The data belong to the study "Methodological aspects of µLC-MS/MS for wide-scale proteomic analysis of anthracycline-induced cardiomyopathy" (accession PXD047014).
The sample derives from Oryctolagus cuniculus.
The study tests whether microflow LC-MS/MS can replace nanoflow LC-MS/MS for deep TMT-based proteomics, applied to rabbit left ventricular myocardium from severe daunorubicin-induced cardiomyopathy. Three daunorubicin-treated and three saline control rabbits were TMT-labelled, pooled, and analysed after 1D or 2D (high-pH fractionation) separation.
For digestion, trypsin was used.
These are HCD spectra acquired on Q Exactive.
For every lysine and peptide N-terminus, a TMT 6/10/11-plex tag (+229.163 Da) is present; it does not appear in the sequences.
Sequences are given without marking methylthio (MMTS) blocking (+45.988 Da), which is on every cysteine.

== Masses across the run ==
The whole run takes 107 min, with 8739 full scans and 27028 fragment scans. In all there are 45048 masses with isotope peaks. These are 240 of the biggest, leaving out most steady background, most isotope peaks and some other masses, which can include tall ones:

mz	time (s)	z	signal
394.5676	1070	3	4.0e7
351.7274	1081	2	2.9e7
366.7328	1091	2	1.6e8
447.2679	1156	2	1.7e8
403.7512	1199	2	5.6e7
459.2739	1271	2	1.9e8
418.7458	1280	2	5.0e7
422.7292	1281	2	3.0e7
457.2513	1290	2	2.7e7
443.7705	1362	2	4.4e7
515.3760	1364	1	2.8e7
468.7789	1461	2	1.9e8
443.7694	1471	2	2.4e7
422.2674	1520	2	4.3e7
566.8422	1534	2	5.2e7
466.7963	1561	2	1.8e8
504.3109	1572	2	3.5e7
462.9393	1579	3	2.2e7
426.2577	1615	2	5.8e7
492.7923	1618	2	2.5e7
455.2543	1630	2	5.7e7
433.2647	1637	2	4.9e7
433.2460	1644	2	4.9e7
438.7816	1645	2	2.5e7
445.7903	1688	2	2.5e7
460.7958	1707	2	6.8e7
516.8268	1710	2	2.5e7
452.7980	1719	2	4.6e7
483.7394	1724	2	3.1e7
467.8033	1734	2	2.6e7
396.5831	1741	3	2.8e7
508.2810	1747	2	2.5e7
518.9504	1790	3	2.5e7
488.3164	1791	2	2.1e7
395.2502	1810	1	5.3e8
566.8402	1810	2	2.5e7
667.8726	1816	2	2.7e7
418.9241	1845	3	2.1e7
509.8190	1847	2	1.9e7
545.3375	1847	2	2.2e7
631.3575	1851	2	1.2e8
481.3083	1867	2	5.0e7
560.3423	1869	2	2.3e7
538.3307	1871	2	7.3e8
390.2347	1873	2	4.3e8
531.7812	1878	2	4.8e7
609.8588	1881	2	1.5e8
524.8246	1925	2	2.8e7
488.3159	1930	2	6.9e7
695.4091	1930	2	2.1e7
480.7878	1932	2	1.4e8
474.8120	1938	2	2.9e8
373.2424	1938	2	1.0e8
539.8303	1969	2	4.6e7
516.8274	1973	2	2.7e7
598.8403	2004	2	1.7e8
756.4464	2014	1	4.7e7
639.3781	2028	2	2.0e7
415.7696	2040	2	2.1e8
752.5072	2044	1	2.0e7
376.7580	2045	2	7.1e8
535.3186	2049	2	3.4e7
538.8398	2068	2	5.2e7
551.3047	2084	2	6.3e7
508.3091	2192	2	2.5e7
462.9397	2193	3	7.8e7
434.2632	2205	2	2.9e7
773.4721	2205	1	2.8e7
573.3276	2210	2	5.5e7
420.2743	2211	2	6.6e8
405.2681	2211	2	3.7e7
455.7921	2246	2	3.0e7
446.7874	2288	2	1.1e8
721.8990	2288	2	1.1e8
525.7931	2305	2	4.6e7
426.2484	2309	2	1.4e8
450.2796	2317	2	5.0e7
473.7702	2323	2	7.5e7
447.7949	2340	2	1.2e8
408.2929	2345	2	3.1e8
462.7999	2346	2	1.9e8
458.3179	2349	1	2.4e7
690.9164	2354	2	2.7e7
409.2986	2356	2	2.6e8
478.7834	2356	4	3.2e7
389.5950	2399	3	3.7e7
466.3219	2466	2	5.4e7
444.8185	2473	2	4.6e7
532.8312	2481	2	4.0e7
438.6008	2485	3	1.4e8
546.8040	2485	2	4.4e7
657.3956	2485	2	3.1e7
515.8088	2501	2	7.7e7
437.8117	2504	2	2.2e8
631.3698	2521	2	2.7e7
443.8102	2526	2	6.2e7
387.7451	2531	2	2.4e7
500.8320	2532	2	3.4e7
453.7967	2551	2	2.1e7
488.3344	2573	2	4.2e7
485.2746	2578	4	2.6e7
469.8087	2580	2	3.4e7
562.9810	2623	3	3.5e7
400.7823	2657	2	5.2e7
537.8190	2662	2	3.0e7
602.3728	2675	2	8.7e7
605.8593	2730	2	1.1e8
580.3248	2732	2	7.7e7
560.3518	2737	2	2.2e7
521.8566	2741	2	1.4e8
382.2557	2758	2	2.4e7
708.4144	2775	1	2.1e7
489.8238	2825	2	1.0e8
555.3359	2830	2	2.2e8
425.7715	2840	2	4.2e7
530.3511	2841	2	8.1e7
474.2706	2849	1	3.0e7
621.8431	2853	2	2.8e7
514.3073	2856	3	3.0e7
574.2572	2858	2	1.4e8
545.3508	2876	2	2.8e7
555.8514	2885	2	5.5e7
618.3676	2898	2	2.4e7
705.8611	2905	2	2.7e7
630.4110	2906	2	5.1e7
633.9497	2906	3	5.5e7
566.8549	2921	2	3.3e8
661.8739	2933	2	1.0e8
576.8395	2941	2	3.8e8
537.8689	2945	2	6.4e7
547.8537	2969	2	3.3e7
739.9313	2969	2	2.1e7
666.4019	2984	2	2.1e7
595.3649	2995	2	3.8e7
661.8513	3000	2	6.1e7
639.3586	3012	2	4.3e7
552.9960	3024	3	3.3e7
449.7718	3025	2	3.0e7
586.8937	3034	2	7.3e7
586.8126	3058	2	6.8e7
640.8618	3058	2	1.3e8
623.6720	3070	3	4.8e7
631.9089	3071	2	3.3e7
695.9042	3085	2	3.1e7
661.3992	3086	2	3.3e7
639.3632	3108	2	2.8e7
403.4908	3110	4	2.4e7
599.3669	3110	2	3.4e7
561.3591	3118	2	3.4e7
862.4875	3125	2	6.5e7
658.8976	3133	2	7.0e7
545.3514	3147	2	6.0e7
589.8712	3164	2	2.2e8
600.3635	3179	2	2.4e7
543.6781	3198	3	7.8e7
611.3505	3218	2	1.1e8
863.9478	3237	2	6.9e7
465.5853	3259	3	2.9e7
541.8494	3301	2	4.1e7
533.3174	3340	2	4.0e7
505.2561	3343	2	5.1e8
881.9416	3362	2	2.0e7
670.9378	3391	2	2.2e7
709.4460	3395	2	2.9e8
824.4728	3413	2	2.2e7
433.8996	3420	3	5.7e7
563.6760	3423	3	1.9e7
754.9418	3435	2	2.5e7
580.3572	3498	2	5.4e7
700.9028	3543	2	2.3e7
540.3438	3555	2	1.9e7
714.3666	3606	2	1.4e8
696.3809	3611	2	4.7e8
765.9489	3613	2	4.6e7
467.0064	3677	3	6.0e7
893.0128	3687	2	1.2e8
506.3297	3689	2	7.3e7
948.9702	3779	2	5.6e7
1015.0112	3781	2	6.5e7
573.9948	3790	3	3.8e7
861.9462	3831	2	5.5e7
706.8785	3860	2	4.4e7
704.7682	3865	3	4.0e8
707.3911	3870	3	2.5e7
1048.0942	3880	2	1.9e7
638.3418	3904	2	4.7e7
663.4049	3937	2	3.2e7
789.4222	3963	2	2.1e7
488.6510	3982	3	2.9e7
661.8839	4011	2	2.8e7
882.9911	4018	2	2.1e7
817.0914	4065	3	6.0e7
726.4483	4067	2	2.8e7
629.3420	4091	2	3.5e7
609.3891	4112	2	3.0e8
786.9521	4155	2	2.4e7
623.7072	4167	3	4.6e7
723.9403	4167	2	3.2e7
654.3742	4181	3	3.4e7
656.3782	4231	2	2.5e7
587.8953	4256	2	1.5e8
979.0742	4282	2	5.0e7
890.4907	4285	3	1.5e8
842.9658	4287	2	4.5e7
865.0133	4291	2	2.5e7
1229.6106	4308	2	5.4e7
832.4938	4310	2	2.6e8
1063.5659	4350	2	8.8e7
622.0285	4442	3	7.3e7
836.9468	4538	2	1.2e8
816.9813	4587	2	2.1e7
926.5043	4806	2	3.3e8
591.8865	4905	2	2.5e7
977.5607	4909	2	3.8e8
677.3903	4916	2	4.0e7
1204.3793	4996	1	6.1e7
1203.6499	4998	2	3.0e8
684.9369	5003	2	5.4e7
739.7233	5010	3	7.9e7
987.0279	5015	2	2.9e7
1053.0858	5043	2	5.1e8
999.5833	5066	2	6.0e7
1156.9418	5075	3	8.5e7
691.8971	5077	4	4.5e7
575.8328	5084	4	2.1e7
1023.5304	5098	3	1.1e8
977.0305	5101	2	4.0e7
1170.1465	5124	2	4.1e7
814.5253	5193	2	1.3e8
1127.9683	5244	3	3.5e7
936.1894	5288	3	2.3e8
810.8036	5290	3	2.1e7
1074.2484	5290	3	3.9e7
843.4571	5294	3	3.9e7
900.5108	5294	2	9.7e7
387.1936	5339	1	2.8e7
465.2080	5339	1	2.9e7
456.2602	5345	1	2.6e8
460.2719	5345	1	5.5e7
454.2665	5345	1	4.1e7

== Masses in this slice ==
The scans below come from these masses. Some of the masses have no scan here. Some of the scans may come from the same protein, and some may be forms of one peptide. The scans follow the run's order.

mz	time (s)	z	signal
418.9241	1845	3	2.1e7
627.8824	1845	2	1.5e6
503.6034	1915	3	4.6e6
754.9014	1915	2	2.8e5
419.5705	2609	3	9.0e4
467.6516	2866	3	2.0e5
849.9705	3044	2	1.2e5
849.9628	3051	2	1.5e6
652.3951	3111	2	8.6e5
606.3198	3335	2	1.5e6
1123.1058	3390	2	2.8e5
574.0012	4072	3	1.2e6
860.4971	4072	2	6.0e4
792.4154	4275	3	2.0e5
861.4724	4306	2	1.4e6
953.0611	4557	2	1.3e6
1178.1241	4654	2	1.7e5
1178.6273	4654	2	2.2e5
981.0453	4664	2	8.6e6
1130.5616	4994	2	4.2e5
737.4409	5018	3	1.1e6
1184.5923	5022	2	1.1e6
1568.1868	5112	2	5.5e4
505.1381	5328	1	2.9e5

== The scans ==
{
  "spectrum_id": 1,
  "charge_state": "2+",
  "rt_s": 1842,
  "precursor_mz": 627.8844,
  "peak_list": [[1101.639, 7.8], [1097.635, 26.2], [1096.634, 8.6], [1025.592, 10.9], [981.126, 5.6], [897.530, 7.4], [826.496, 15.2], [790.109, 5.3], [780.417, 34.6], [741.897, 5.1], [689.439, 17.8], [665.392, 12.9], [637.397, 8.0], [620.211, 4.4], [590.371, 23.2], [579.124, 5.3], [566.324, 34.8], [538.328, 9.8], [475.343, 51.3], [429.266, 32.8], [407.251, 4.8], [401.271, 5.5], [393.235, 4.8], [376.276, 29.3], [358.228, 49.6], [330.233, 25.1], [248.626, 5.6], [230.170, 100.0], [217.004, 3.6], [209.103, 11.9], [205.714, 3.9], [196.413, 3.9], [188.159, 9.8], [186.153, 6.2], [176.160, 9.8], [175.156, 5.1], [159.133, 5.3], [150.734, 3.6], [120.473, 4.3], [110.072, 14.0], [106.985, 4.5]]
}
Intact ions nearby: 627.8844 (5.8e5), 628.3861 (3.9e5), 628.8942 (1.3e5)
Interpretation: QAHVDVK (prob. 99%)
Protein: Succinate--CoA ligase [ADP-forming] subunit beta, mitochondrial (SUCLA2, G1U276)
Interpreted peaks: 110.072 [imm. H] | 209.103 [internal AH] | 230.170 [cleaved tag] | 330.233 [a(1)+] | 358.228 [b(1)+] | 376.276 [y(1)+] | 401.271 [a(2)+] | 429.266 [b(2)+] | 475.343 [y(2)+] | 538.328 [a(3)+] | 566.324 [b(3)+] | 590.371 [y(3)+] | 637.397 [a(4)+] | 665.392 [b(4)+] | 689.439 [y(4)+] | 780.417 [b(5)+] | 826.496 [y(5)+] | 897.530 [y(6)+]

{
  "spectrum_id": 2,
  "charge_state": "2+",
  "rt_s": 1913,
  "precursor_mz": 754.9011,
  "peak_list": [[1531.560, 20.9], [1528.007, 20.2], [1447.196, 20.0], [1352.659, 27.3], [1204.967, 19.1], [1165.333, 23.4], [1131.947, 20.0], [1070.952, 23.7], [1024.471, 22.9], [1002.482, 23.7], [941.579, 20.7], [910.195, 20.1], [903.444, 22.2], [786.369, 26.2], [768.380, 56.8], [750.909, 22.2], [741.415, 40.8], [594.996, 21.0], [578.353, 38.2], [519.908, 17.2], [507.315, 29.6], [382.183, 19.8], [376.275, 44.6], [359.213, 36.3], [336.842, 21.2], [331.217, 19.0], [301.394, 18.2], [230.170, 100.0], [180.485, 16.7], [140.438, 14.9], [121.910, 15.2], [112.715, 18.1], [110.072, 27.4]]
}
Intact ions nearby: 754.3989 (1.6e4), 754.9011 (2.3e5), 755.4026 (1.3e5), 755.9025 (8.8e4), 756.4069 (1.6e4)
Interpretation: ETGNHYAMK (prob. 99%)
Protein: cAMP-dependent protein kinase catalytic subunit alpha (Q95J97)
Interpreted peaks: 110.072 [imm. H] | 230.170 [cleaved tag] | 331.217 [a(1)+] | 359.213 [b(1)+] | 376.275 [y(1)+] | 507.315 [y(2)+] | 578.353 [y(3)+] | 741.415 [y(4)+] | 768.380 [b(5)+] | 1002.482 [b(7)+]

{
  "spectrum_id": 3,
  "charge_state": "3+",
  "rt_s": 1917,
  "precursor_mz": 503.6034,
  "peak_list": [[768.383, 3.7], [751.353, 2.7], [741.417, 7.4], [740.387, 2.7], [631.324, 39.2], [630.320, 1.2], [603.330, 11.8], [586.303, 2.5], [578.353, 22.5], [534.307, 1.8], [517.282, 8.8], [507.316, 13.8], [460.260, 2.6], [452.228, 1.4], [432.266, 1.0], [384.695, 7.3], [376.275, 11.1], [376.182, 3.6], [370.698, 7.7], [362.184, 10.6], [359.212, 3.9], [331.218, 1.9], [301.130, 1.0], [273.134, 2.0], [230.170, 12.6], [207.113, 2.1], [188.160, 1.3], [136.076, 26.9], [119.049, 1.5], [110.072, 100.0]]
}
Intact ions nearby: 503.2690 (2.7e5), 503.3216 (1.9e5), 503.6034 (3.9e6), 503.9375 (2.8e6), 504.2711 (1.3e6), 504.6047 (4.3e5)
The same neutral mass as scan 2, in a different charge state and at about the same time. Recurring here: scan 2's b(1)+, b(5)+, y(1)+, y(2)+, y(3)+ and y(4)+.
Interpretation: ETGNHYAMK (prob. 99%)
Protein: cAMP-dependent protein kinase catalytic subunit alpha (Q95J97)
Interpreted peaks: 110.072 [imm. H] | 136.076 [imm. Y] | 230.170 [cleaved tag] | 273.134 [internal HY-CO] | 301.130 [internal HY] | 331.218 [a(1)+] | 359.212 [b(1)+] | 376.182 [b(5)-NH3++] | 376.275 [y(1)+] | 384.695 [b(5)++] | 432.266 [a(2)+] | 460.260 [b(2)+] | 507.316 [y(2)+] | 517.282 [b(3)+] | 578.353 [y(3)+] | 603.330 [a(4)+] | 631.324 [b(4)+] | 740.387 [a(5)+] | 741.417 [y(4)+] | 751.353 [b(5)-NH3+] | 768.383 [b(5)+]

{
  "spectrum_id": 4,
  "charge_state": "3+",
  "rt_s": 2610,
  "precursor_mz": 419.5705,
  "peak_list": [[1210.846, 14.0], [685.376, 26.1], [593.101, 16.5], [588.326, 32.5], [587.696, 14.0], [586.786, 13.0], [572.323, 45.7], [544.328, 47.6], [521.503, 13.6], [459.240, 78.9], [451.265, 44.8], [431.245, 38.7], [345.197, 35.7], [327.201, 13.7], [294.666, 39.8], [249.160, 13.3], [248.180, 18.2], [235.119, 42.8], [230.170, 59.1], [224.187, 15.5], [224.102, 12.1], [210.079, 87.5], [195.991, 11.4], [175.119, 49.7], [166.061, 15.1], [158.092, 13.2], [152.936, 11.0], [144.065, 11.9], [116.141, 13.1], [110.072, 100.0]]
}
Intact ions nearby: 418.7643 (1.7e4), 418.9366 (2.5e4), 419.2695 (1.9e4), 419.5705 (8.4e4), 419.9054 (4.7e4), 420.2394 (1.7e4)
Interpretation: N[Deamidated]GGIPHYLR (prob. 99%)
Protein: Cytoplasmic linker associated protein 1 (CLASP1, A0A5F9D7L1)
Interpreted peaks: 110.072 [imm. H] | 158.092 [y(1)-NH3+] | 175.119 [y(1)+] | 230.170 [cleaved tag] | 235.119 [internal PH] | 294.666 [y(4)++] | 345.197 [b(1)+] | 431.245 [a(3)+] | 451.265 [y(3)+] | 459.240 [b(3)+] | 544.328 [a(4)+] | 572.323 [b(4)+] | 588.326 [y(4)+] | 685.376 [y(5)+]

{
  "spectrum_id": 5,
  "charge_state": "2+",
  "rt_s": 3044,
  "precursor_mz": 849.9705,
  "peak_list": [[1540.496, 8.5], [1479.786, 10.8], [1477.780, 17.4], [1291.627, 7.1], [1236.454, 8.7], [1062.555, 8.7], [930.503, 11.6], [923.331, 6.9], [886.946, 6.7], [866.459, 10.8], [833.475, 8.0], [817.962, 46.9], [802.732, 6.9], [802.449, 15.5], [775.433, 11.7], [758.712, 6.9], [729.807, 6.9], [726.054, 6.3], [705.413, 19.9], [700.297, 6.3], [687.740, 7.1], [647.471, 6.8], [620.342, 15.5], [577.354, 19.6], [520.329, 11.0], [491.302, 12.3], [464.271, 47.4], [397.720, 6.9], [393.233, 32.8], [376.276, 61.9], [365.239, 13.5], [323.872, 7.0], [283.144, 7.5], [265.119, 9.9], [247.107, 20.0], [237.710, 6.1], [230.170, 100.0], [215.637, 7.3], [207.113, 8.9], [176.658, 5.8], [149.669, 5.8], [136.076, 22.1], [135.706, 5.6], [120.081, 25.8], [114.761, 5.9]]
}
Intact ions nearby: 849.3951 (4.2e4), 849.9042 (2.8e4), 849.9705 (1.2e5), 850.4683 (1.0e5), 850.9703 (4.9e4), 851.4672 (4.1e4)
Interpretation: YALQQM[Oxidation]VEDK (prob. 90%)
Protein: Myomesin 2 (MYOM2, G1T4T6)
Interpreted peaks: 136.076 [imm. Y] | 230.170 [cleaved tag] | 365.239 [a(1)+] | 376.276 [y(1)+] | 393.233 [b(1)+] | 464.271 [b(2)+] | 491.302 [y(2)+] | 577.354 [b(3)+] | 620.342 [y(3)+] | 705.413 [b(4)+] | 802.449 [y(5)-CH4SO+] | 817.962 [parent-CH4SO++] | 833.475 [b(5)+] | 930.503 [y(6)-CH4SO+] | 1062.555 [b(7)-NH3+]

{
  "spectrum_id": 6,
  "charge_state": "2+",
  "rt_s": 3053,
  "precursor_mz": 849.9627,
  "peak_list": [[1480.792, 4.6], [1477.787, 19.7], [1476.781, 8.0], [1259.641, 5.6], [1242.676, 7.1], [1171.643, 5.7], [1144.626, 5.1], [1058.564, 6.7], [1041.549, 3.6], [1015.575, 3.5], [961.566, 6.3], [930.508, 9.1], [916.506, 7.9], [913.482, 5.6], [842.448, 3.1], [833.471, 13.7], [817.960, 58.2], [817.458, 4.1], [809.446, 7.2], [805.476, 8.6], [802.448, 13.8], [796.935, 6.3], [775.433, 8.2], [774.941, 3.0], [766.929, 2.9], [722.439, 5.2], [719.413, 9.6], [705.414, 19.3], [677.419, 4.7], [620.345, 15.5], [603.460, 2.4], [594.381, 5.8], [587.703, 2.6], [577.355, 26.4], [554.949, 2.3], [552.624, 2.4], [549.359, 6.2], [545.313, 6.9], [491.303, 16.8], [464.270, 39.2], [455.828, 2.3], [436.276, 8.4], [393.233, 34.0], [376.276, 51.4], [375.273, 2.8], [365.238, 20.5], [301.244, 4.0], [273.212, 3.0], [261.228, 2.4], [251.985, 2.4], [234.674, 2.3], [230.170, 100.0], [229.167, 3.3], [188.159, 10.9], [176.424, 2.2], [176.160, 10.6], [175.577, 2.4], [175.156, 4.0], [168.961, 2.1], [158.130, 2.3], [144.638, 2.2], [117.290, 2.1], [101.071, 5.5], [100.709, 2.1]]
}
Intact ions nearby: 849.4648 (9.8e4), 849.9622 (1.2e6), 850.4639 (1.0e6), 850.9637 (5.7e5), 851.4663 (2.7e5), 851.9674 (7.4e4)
The same precursor as scan 5 and at about the same time. Recurring here: that scan's b(1)+, b(2)+, b(3)+, b(4)+, b(5)+, y(1)+, y(2)+ and y(3)+.
Interpretation: YALQQM[Oxidation]VEDK (prob. 99%)
Protein: Myomesin 2 (MYOM2, G1T4T6)
Interpreted peaks: 101.071 [imm. Q] | 230.170 [cleaved tag] | 365.238 [a(1)+] | 376.276 [y(1)+] | 393.233 [b(1)+] | 436.276 [a(2)+] | 464.270 [b(2)+] | 491.303 [y(2)+] | 549.359 [a(3)+] | 577.355 [b(3)+] | 620.345 [y(3)+] | 677.419 [a(4)+] | 705.414 [b(4)+] | 719.413 [y(4)+] | 802.448 [y(5)-CH4SO+] | 805.476 [a(5)+] | 817.960 [parent-CH4SO++] | 833.471 [b(5)+] | 916.506 [b(6)-CH4SO+] | 930.508 [y(6)-CH4SO+] | 1015.575 [b(7)-CH4SO+] | 1058.564 [y(7)-CH4SO+] | 1144.626 [b(8)-CH4SO+] | 1171.643 [y(8)-CH4SO+] | 1259.641 [b(9)-CH4SO+]

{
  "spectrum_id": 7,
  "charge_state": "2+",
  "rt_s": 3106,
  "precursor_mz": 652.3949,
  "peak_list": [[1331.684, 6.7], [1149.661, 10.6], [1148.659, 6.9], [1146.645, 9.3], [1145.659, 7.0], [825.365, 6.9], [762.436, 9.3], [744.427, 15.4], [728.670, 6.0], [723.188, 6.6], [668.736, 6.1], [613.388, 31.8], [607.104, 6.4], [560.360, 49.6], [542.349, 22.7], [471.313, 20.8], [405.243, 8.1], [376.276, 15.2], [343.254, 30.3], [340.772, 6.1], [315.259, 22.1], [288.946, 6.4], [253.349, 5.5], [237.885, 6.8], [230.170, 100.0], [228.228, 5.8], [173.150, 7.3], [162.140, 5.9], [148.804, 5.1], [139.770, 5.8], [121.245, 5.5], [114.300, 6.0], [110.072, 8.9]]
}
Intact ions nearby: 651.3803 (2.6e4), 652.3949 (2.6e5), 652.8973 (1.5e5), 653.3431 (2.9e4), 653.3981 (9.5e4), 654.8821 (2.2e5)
Interpretation: LQAAMPSK (prob. 90%)
Protein: Apolipoprotein E (APOE, P18287)
Interpreted peaks: 230.170 [cleaved tag] | 315.259 [a(1)+] | 343.254 [b(1)+] | 376.276 [y(1)+] | 471.313 [b(2)+] | 542.349 [b(3)+] | 560.360 [y(3)+] | 613.388 [b(4)+] | 744.427 [b(5)+] | 762.436 [y(5)+]

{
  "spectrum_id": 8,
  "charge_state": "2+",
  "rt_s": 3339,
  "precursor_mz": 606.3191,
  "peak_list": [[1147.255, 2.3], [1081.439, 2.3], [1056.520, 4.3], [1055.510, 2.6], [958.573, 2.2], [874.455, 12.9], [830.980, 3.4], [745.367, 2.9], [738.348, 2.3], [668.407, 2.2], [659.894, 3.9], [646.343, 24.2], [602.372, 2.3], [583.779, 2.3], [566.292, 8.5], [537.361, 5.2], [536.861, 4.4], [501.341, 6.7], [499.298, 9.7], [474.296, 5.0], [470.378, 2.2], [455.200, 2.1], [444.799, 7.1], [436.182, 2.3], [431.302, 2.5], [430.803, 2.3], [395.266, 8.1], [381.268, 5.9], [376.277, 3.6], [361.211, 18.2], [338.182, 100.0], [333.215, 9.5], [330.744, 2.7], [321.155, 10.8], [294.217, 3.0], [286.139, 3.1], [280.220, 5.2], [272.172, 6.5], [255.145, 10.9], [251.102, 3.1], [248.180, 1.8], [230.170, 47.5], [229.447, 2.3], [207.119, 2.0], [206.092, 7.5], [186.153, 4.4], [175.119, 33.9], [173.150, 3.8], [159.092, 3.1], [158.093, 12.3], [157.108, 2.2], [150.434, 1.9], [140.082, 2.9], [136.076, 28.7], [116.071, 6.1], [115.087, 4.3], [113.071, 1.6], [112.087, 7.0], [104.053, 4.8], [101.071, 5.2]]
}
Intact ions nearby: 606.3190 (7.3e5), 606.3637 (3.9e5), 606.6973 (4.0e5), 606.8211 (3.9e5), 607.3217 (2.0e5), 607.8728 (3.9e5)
Interpretation: MLGDIDYR (prob. 60%); alternatively something else (prob. 40%)
Protein: Complement factor H (LOC100340175, A0A5F9DPA3), if the peptide is right
Interpreted peaks: 104.053 [imm. M] | 112.087 [imm. R-NH3] | 136.076 [imm. Y] | 157.108 [y(1)-H2O+] | 158.093 [y(1)-NH3+] | 175.119 [y(1)+] | 230.170 [cleaved tag] | 286.139 [internal LGD] | 321.155 [y(2)-NH3+] | 333.215 [a(1)+] | 338.182 [y(2)+] | 361.211 [b(1)+] | 436.182 [y(3)-NH3+] | 474.296 [b(2)+] | 566.292 [y(4)+] | 646.343 [b(4)+] | 738.348 [y(6)+] | 874.455 [b(6)+]

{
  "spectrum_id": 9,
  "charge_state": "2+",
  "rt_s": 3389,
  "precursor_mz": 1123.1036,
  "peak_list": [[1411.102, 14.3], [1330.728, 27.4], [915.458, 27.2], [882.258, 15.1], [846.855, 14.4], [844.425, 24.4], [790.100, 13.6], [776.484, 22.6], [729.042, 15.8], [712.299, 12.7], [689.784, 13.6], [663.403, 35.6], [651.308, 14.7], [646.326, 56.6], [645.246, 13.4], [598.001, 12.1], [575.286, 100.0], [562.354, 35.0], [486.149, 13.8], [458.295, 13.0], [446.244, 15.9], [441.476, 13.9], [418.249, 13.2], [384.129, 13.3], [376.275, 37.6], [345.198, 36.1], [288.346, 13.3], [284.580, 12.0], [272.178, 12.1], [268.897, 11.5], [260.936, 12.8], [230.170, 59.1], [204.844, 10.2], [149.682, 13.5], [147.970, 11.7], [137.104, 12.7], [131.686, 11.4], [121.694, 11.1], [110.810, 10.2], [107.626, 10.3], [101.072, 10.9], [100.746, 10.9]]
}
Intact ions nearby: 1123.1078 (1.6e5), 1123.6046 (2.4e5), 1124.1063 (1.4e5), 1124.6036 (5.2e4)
Interpretation: DTEAPTAPQNSQLTWK (prob. 99%)
Protein: Striatin-3 (STRN3, G1T196)
Interpreted peaks: 101.072 [imm. Q] | 230.170 [cleaved tag] | 345.198 [b(1)+] | 376.275 [y(1)+] | 418.249 [a(2)+] | 446.244 [b(2)+] | 562.354 [y(2)+] | 575.286 [b(3)+] | 646.326 [b(4)+] | 663.403 [y(3)+] | 776.484 [y(4)+] | 844.425 [b(6)+] | 915.458 [b(7)+] | 1330.728 [y(9)+]

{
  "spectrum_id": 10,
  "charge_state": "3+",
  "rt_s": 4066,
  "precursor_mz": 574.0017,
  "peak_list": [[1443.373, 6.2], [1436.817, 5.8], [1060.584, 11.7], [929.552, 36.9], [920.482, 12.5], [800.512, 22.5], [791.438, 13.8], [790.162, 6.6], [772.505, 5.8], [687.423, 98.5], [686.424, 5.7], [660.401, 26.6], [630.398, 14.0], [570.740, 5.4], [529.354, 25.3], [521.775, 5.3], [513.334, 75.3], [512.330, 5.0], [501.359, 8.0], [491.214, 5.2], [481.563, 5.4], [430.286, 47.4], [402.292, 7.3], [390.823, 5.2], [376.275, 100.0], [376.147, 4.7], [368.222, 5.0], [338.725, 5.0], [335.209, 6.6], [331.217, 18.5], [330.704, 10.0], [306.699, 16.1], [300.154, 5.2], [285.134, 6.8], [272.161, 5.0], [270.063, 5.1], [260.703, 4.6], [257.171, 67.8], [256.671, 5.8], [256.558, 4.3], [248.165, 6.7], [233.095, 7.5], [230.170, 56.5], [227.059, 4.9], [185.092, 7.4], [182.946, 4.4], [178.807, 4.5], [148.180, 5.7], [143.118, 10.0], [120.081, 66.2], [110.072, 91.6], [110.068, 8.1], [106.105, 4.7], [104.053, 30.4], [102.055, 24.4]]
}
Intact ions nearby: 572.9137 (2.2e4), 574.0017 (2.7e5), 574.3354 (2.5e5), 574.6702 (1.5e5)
Interpretation: TVVTGIEMFHK (prob. 99%)
Protein: Elongation factor Tu (TUFM, G1SI29)
Interpreted peaks: 102.055 [imm. E] | 104.053 [imm. M] | 110.072 [imm. H] | 120.081 [imm. F] | 230.170 [cleaved tag] | 257.171 [y(2)++] | 272.161 [internal TGI] | 285.134 [internal FH] | 300.154 [internal GIE] | 330.704 [y(3)++] | 331.217 [b(1)+] | 376.275 [y(1)+] | 402.292 [a(2)+] | 430.286 [b(2)+] | 501.359 [a(3)+] | 513.334 [y(2)+] | 529.354 [b(3)+] | 630.398 [b(4)+] | 660.401 [y(3)+] | 687.423 [b(5)+] | 791.438 [y(4)+] | 800.512 [b(6)+] | 920.482 [y(5)+] | 929.552 [b(7)+] | 1060.584 [b(8)+]

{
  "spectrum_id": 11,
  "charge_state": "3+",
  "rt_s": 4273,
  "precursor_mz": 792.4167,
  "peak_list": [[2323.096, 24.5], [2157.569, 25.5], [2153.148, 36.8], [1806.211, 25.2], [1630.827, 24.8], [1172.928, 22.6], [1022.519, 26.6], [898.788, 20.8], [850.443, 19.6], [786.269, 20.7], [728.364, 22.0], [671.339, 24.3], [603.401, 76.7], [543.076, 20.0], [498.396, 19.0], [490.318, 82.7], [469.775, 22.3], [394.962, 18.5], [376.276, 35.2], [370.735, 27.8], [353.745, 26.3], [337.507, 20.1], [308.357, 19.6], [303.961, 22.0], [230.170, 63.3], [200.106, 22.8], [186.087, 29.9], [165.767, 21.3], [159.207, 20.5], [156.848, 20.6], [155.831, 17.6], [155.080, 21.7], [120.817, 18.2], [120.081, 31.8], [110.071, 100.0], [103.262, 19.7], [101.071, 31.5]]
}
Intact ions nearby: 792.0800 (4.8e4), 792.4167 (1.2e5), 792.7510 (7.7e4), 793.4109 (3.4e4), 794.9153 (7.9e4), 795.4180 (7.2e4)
Interpretation: M[Oxidation]FFGEGQASLSFSHLNK at M+1 (prob. 90%)
Protein: Myomesin 2 (MYOM2, G1T4T6)
Interpreted peaks: 101.071 [imm. Q] | 110.071 [imm. H] | 120.081 [imm. F] | 230.170 [cleaved tag] | 370.735 [y(4)++] | 376.276 [y(1)+] | 490.318 [y(2)+] | 603.401 [y(3)+] | 671.339 [b(3)+] | 728.364 [b(4)+]

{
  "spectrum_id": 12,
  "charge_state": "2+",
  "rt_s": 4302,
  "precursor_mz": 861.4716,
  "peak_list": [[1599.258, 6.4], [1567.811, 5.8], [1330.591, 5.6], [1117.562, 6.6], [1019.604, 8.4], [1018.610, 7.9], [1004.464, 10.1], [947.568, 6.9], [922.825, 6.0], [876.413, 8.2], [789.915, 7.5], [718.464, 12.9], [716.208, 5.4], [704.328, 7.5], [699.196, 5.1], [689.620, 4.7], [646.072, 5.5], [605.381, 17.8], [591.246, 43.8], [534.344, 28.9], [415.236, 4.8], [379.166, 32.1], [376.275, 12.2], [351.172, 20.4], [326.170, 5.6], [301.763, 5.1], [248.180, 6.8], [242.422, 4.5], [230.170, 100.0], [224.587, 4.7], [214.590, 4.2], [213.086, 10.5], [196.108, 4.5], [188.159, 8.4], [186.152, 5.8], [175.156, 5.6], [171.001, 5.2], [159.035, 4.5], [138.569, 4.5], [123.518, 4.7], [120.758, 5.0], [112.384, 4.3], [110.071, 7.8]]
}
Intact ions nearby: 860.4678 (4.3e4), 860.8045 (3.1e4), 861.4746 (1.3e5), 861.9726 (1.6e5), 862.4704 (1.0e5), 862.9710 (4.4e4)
Interpretation: CPDIATQLAGTK (prob. 99%)
Protein: Glutathione synthetase (GSS, G1SH63)
Interpreted peaks: 213.086 [internal PD] | 230.170 [cleaved tag] | 326.170 [internal PDI] | 351.172 [a(1)+] | 376.275 [y(1)+] | 379.166 [b(1)+] | 534.344 [y(3)+] | 591.246 [b(3)+] | 605.381 [y(4)+] | 704.328 [b(4)+] | 718.464 [y(5)+] | 876.413 [b(6)+] | 947.568 [y(7)+] | 1004.464 [b(7)+] | 1018.610 [y(8)+] | 1117.562 [b(8)+]

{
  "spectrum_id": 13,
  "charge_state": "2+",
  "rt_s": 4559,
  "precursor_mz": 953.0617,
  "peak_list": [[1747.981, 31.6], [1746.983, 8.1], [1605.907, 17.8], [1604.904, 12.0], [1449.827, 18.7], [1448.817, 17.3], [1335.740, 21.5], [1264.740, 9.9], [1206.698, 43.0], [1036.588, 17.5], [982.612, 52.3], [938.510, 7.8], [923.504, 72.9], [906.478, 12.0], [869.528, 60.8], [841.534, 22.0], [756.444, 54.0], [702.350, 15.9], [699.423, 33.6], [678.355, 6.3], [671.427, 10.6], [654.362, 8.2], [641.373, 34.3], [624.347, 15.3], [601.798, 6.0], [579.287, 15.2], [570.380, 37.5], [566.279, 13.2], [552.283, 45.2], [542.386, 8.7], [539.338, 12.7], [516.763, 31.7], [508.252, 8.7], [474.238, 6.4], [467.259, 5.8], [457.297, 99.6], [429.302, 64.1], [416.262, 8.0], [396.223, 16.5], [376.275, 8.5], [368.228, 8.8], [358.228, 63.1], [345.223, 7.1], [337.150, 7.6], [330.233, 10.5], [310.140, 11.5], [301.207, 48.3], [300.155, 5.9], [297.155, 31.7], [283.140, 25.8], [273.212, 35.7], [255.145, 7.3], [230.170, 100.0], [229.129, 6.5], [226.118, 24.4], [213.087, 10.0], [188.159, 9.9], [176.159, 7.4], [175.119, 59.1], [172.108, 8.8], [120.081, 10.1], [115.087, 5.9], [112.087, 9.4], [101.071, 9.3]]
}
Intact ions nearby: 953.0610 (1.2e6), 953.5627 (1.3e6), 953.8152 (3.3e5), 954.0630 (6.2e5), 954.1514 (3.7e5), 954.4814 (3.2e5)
Interpretation: AGVLEGLLPGQPQAVAR (prob. 99%)
Protein: Glutathione synthetase (GSS, G1SH63)
Interpreted peaks: 101.071 [imm. Q] | 112.087 [imm. R-NH3] | 175.119 [y(1)+] | 226.118 [internal QP] | 229.129 [y(2)-NH3+] | 230.170 [cleaved tag] | 273.212 [a(1)+] | 283.140 [internal PGQ] | 297.155 [internal PQA] | 300.155 [internal LEG] | 301.207 [b(1)+] | 330.233 [a(2)+] | 345.223 [y(3)+] | 358.228 [b(2)+] | 396.223 [internal LPGQ] | 416.262 [y(4)+] | 429.302 [a(3)+] | 457.297 [b(3)+] | 467.259 [internal PQAVA] | 508.252 [internal PGQPQ] | 542.386 [a(4)+] | 570.380 [b(4)+] | 579.287 [internal PGQPQA] | 624.347 [y(6)-NH3+] | 641.373 [y(6)+] | 671.427 [a(5)+] | 699.423 [b(5)+] | 756.444 [b(6)+] | 841.534 [a(7)+] | 869.528 [b(7)+] | 906.478 [y(9)-NH3+] | 923.504 [y(9)+] | 982.612 [b(8)+] | 1036.588 [y(10)+] | 1206.698 [y(12)+] | 1264.740 [b(11)+] | 1335.740 [y(13)+] | 1448.817 [y(14)+] | 1449.827 [y(14)+ M+1] | 1604.904 [y(16)+] | 1605.907 [y(16)+ M+1]

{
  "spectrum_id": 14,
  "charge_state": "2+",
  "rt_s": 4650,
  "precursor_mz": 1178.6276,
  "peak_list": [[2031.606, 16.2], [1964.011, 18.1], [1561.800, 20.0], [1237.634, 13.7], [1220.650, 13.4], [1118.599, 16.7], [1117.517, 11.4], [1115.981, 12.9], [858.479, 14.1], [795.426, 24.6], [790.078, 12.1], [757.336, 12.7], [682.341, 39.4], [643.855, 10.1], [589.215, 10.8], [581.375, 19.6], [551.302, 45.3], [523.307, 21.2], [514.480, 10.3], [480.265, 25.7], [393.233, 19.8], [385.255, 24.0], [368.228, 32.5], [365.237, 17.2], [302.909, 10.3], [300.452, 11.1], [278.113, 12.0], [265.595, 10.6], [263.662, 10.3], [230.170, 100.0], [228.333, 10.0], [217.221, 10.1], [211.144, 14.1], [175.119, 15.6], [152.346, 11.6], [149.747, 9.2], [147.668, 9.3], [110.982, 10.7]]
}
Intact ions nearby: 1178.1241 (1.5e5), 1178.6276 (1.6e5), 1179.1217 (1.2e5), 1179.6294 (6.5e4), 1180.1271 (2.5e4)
Interpretation: YSAMINQVTPYNYPVPLR at M+1 (prob. 98%)
Protein: NADH dehydrogenase [ubiquinone] 1 alpha subcomplex subunit 3 (NDUFA3, G1U1F8)
Interpreted peaks: 175.119 [y(1)+] | 211.144 [internal PL] | 230.170 [cleaved tag] | 278.113 [internal YN] | 365.237 [a(1)+] | 368.228 [y(3)-NH3+] | 385.255 [y(3)+] | 393.233 [b(1)+] | 480.265 [b(2)+] | 523.307 [a(3)+] | 551.302 [b(3)+] | 581.375 [y(5)+] | 682.341 [b(4)+] | 795.426 [b(5)+] | 858.479 [y(7)+] | 1118.599 [y(9)+] | 1237.634 [b(9)+]

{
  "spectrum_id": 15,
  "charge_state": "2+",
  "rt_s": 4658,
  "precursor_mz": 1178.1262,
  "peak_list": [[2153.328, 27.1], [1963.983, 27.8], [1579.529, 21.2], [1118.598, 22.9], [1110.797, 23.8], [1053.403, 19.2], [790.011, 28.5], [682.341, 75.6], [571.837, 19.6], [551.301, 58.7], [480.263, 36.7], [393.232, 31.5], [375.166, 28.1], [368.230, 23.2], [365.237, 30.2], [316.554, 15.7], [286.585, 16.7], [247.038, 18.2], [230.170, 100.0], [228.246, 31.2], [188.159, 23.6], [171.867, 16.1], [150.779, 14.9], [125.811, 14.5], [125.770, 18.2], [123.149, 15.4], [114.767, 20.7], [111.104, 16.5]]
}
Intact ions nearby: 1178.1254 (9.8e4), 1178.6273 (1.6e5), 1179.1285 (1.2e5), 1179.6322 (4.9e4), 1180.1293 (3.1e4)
Interpretation: YSAMINQVTPYNYPVPLR (prob. 90%)
Protein: NADH dehydrogenase [ubiquinone] 1 alpha subcomplex subunit 3 (NDUFA3, G1U1F8)
Interpreted peaks: 230.170 [cleaved tag] | 365.237 [a(1)+] | 368.230 [y(3)-NH3+] | 375.166 [internal PYN] | 393.232 [b(1)+] | 480.263 [b(2)+] | 551.301 [b(3)+] | 682.341 [b(4)+] | 1118.598 [y(9)+]

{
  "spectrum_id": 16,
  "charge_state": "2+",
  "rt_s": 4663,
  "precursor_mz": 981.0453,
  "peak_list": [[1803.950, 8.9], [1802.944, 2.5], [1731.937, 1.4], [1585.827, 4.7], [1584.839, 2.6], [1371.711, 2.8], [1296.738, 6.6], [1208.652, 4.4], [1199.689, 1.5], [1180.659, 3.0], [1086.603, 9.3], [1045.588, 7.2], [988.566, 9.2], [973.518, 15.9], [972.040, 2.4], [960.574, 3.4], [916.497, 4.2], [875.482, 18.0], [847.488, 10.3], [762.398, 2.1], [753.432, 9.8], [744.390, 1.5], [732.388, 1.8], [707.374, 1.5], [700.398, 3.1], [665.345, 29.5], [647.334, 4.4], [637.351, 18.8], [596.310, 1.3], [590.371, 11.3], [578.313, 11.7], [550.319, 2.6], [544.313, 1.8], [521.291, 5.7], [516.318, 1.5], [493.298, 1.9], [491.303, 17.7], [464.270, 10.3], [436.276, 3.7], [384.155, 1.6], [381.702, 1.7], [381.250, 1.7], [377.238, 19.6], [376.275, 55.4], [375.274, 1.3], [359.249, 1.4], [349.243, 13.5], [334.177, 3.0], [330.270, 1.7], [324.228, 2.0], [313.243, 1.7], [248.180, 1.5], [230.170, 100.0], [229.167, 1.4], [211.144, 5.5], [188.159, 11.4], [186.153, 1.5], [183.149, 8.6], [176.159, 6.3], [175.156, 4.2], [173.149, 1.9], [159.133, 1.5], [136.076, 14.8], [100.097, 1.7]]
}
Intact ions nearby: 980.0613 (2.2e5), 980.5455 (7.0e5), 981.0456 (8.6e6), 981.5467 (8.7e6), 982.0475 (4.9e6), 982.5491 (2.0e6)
Interpretation: FSGGSPILGYYVDK (prob. 99%)
Protein: Myomesin 2 (MYOM2, G1T4T6)
Interpreted peaks: 136.076 [imm. Y] | 183.149 [internal PI-CO] | 211.144 [internal PI] | 230.170 [cleaved tag] | 324.228 [internal PIL] | 334.177 [internal LGY] | 349.243 [a(1)+] | 359.249 [y(1)-NH3+] | 376.275 [y(1)+] | 377.238 [b(1)+] | 381.250 [internal PILG] | 384.155 [internal GYY] | 436.276 [a(2)+] | 464.270 [b(2)+] | 491.303 [y(2)+] | 493.298 [a(3)+] | 521.291 [b(3)+] | 544.313 [internal PILGY] | 550.319 [a(4)+] | 578.313 [b(4)+] | 590.371 [y(3)+] | 637.351 [a(5)+] | 647.334 [b(5)-H2O+] | 665.345 [b(5)+] | 707.374 [internal PILGYY] | 744.390 [b(6)-H2O+] | 753.432 [y(4)+] | 762.398 [b(6)+] | 847.488 [a(7)+] | 875.482 [b(7)+] | 916.497 [y(5)+] | 960.574 [a(8)+] | 972.040 [parent-H2O++] | 973.518 [y(6)+] | 988.566 [b(8)+] | 1045.588 [b(9)+] | 1086.603 [y(7)+] | 1180.659 [a(10)+] | 1199.689 [y(8)+] | 1208.652 [b(10)+] | 1296.738 [y(9)+] | 1371.711 [b(11)+] | 1584.839 [y(13)+]

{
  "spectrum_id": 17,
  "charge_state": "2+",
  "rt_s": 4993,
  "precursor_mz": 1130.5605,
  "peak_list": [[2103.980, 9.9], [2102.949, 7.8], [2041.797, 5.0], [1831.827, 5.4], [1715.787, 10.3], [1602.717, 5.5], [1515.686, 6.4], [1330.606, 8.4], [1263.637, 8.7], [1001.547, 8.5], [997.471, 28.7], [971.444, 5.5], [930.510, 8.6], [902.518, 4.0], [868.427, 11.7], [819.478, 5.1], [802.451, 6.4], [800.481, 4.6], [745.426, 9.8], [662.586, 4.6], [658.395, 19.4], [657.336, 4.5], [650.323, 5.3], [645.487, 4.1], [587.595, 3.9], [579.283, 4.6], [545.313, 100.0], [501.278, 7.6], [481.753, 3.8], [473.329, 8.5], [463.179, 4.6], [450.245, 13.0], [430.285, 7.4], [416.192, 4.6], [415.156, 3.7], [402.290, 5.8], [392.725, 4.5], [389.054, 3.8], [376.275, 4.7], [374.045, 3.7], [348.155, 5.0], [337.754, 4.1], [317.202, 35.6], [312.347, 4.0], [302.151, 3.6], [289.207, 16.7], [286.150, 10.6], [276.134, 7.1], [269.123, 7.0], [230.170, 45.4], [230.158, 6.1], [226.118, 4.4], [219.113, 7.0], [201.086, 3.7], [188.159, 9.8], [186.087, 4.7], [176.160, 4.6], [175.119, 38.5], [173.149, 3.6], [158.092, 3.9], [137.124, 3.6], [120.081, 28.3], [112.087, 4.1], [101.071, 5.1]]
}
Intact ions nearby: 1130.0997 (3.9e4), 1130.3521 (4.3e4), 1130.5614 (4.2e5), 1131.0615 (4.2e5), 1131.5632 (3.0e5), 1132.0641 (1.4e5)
Interpretation: SLDLSGQAFDEAFAEFQR (prob. 99%)
Protein: Myomesin 2 (MYOM2, G1T4T6)
Interpreted peaks: 101.071 [imm. Q] | 112.087 [imm. R-NH3] | 120.081 [imm. F] | 158.092 [y(1)-NH3+] | 175.119 [y(1)+] | 186.087 [internal GQ] | 201.086 [internal EA] | 219.113 [internal AF] | 230.170 [cleaved tag] | 276.134 [internal FQ] | 286.150 [y(2)-NH3+] | 289.207 [a(1)+] | 317.202 [b(1)+] | 348.155 [internal EAF] | 402.290 [a(2)+] | 430.285 [b(2)+] | 450.245 [y(3)+] | 463.179 [internal AFDE] | 545.313 [b(3)+] | 579.283 [y(4)+] | 650.323 [y(5)+] | 658.395 [b(4)+] | 745.426 [b(5)+] | 802.451 [b(6)+] | 868.427 [y(7)+] | 902.518 [a(7)+] | 930.510 [b(7)+] | 997.471 [y(8)+] | 1001.547 [b(8)+] | 1263.637 [b(10)+] | 1330.606 [y(11)+] | 1515.686 [y(13)+] | 1602.717 [y(14)+] | 1715.787 [y(15)+]

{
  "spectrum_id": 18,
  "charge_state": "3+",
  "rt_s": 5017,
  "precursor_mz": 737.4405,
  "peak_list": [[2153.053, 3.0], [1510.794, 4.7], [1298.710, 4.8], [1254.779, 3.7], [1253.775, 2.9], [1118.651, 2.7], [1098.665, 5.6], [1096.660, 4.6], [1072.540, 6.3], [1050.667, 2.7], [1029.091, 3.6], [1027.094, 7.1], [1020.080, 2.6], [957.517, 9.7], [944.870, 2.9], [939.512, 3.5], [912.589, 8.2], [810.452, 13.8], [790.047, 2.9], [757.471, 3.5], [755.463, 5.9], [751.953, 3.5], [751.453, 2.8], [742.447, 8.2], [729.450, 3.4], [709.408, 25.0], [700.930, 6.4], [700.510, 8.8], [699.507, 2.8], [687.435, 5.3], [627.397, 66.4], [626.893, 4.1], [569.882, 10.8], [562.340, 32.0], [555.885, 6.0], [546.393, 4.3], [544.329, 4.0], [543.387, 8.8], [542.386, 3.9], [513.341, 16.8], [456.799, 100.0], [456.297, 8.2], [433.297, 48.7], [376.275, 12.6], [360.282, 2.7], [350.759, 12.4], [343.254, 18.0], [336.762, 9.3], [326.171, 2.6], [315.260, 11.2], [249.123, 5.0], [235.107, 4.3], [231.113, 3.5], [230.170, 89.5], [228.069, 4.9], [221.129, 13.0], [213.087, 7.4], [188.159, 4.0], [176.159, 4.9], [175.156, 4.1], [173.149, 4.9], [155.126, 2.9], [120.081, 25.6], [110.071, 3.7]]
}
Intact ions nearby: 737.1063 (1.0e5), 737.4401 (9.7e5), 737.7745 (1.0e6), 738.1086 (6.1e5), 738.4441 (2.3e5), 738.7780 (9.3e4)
Interpretation: LKPDLLDFTFEGK (prob. 99%)
Protein: Aminopeptidase (NPEPPS, G1U2R2)
Interpreted peaks: 120.081 [imm. F] | 213.087 [internal PD] | 221.129 [internal FT-CO] | 230.170 [cleaved tag] | 231.113 [internal FT-H2O] | 249.123 [internal FT] | 315.260 [a(1)+] | 326.171 [internal PDL] | 343.254 [b(1)+] | 350.759 [b(2)++] | 376.275 [y(1)+] | 433.297 [y(2)+] | 456.799 [b(4)++] | 513.341 [b(5)++] | 544.329 [y(3)-H2O+] | 562.340 [y(3)+] | 569.882 [b(6)++] | 627.397 [b(7)++] | 700.510 [b(2)+] | 700.930 [b(8)++] | 709.408 [y(4)+] | 742.447 [b(9)-H2O++] | 751.453 [b(9)++] | 751.953 [b(9)++ M+1] | 810.452 [y(5)+] | 912.589 [b(4)+] | 939.512 [y(6)-H2O+] | 957.517 [y(6)+] | 1072.540 [y(7)+] | 1253.775 [b(7)+] | 1254.779 [b(7)+ M+1] | 1298.710 [y(9)+] | 1510.794 [y(11)+]

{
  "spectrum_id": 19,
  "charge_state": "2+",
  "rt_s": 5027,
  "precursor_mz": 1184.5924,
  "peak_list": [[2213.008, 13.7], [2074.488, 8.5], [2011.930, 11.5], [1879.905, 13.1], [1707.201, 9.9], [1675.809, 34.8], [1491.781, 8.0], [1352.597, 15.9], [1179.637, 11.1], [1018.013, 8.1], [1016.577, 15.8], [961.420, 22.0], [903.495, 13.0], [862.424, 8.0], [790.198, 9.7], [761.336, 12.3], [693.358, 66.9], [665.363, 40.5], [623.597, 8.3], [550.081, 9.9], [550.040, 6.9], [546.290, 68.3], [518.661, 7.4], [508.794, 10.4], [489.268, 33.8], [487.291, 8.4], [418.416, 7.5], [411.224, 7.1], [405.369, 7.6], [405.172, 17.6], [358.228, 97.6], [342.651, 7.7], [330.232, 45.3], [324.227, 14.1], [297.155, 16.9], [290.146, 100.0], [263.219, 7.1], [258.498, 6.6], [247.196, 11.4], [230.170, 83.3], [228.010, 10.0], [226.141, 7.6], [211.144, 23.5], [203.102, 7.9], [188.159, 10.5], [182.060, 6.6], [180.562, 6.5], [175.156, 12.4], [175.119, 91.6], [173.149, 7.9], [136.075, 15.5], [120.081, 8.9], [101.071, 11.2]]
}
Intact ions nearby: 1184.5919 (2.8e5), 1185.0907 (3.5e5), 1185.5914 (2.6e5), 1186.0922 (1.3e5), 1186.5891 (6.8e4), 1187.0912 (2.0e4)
Interpretation: QMGFPLIYVEAEQVEDDR (prob. 99%)
Protein: Aminopeptidase (NPEPPS, G1U2R2)
Interpreted peaks: 101.071 [imm. Q] | 120.081 [imm. F] | 136.075 [imm. Y] | 175.119 [y(1)+] | 211.144 [internal PL] | 230.170 [cleaved tag] | 290.146 [y(2)+] | 324.227 [internal PLI] | 330.232 [a(1)+] | 358.228 [b(1)+] | 405.172 [y(3)+] | 487.291 [internal PLIY] | 489.268 [b(2)+] | 546.290 [b(3)+] | 665.363 [a(4)+] | 693.358 [b(4)+] | 761.336 [y(6)+] | 903.495 [b(6)+] | 961.420 [y(8)+] | 1016.577 [b(7)+] | 1179.637 [b(8)+] | 1352.597 [y(11)+] | 1675.809 [y(14)+] | 1879.905 [y(16)+]

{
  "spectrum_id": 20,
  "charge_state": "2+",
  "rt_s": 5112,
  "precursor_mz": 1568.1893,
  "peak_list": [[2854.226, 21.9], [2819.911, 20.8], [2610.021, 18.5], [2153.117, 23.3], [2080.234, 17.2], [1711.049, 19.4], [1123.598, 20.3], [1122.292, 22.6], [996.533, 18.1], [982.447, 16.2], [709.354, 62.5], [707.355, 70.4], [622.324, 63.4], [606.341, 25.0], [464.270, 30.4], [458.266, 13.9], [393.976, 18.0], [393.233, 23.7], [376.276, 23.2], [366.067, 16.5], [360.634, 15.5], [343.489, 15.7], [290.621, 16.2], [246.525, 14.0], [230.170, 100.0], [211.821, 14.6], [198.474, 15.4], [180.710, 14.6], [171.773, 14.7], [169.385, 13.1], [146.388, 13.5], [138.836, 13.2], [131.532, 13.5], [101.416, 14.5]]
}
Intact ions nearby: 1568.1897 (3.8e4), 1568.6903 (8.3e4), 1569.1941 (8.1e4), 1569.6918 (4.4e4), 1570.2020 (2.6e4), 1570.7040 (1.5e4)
Interpretation: YAQDFGLVEEDCFPYTGTDSPCK (prob. 90%)
Protein: Dipeptidyl peptidase 1 (CTSC, G1T7L0)
Interpreted peaks: 230.170 [cleaved tag] | 376.276 [y(1)+] | 393.233 [b(1)+] | 464.270 [b(2)+] | 622.324 [y(3)+] | 707.355 [b(4)+] | 709.354 [y(4)+] | 982.447 [y(7)+] | 1123.598 [b(8)+]

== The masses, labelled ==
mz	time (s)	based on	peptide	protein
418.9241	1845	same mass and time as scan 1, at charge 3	QAHVDVK	SUCLA2
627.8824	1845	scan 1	QAHVDVK	SUCLA2
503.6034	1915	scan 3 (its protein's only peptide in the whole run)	ETGNHYAMK	cAMP-dependent protein kinase catalytic subunit alpha (Q95J97) (rests on one peptide)
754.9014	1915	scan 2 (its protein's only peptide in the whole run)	ETGNHYAMK	cAMP-dependent protein kinase catalytic subunit alpha (Q95J97) (rests on one peptide)
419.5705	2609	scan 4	N[Deamidated]GGIPHYLR	CLASP1
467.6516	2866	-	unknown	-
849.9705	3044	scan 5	YALQQM[Oxidation]VEDK	MYOM2
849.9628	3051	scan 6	YALQQM[Oxidation]VEDK	MYOM2
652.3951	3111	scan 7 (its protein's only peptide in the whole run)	LQAAMPSK	APOE (rests on one peptide)
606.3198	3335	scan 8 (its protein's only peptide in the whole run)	MLGDIDYR (uncertain)	Complement factor H (A0A5F9DPA3), if the peptide is right (rests on one peptide)
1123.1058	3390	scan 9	DTEAPTAPQNSQLTWK	STRN3
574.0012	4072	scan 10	TVVTGIEMFHK	TUFM
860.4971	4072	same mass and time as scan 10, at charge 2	TVVTGIEMFHK	TUFM
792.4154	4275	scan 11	M[Oxidation]FFGEGQASLSFSHLNK at M+1	MYOM2
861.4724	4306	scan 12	CPDIATQLAGTK	GSS
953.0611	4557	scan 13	AGVLEGLLPGQPQAVAR	GSS
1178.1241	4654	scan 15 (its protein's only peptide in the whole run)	YSAMINQVTPYNYPVPLR	NDUFA3 (rests on one peptide)
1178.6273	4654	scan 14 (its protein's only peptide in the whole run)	YSAMINQVTPYNYPVPLR at M+1	NDUFA3 (rests on one peptide)
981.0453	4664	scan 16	FSGGSPILGYYVDK	MYOM2
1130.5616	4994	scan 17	SLDLSGQAFDEAFAEFQR	MYOM2
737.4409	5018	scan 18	LKPDLLDFTFEGK	NPEPPS
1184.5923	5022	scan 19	QMGFPLIYVEAEQVEDDR	NPEPPS
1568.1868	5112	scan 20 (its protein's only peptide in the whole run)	YAQDFGLVEEDCFPYTGTDSPCK	CTSC (rests on one peptide)
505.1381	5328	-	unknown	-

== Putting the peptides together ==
- Scans 5, 6, 11, 16 and 17: 4 peptides of Myomesin 2 (MYOM2, G1T4T6). These scans cover residues 134-143, 281-297, 686-699 and 1265-1282 of its 1415 residues.
- Scans 12 and 13: 2 peptides of Glutathione synthetase (GSS, G1SH63). These scans cover residues 294-305 and 314-330 of its 474 residues.
- Scans 18 and 19: 2 peptides of Aminopeptidase (NPEPPS, G1U2R2). These scans cover residues 69-81 and 502-519 of its 921 residues.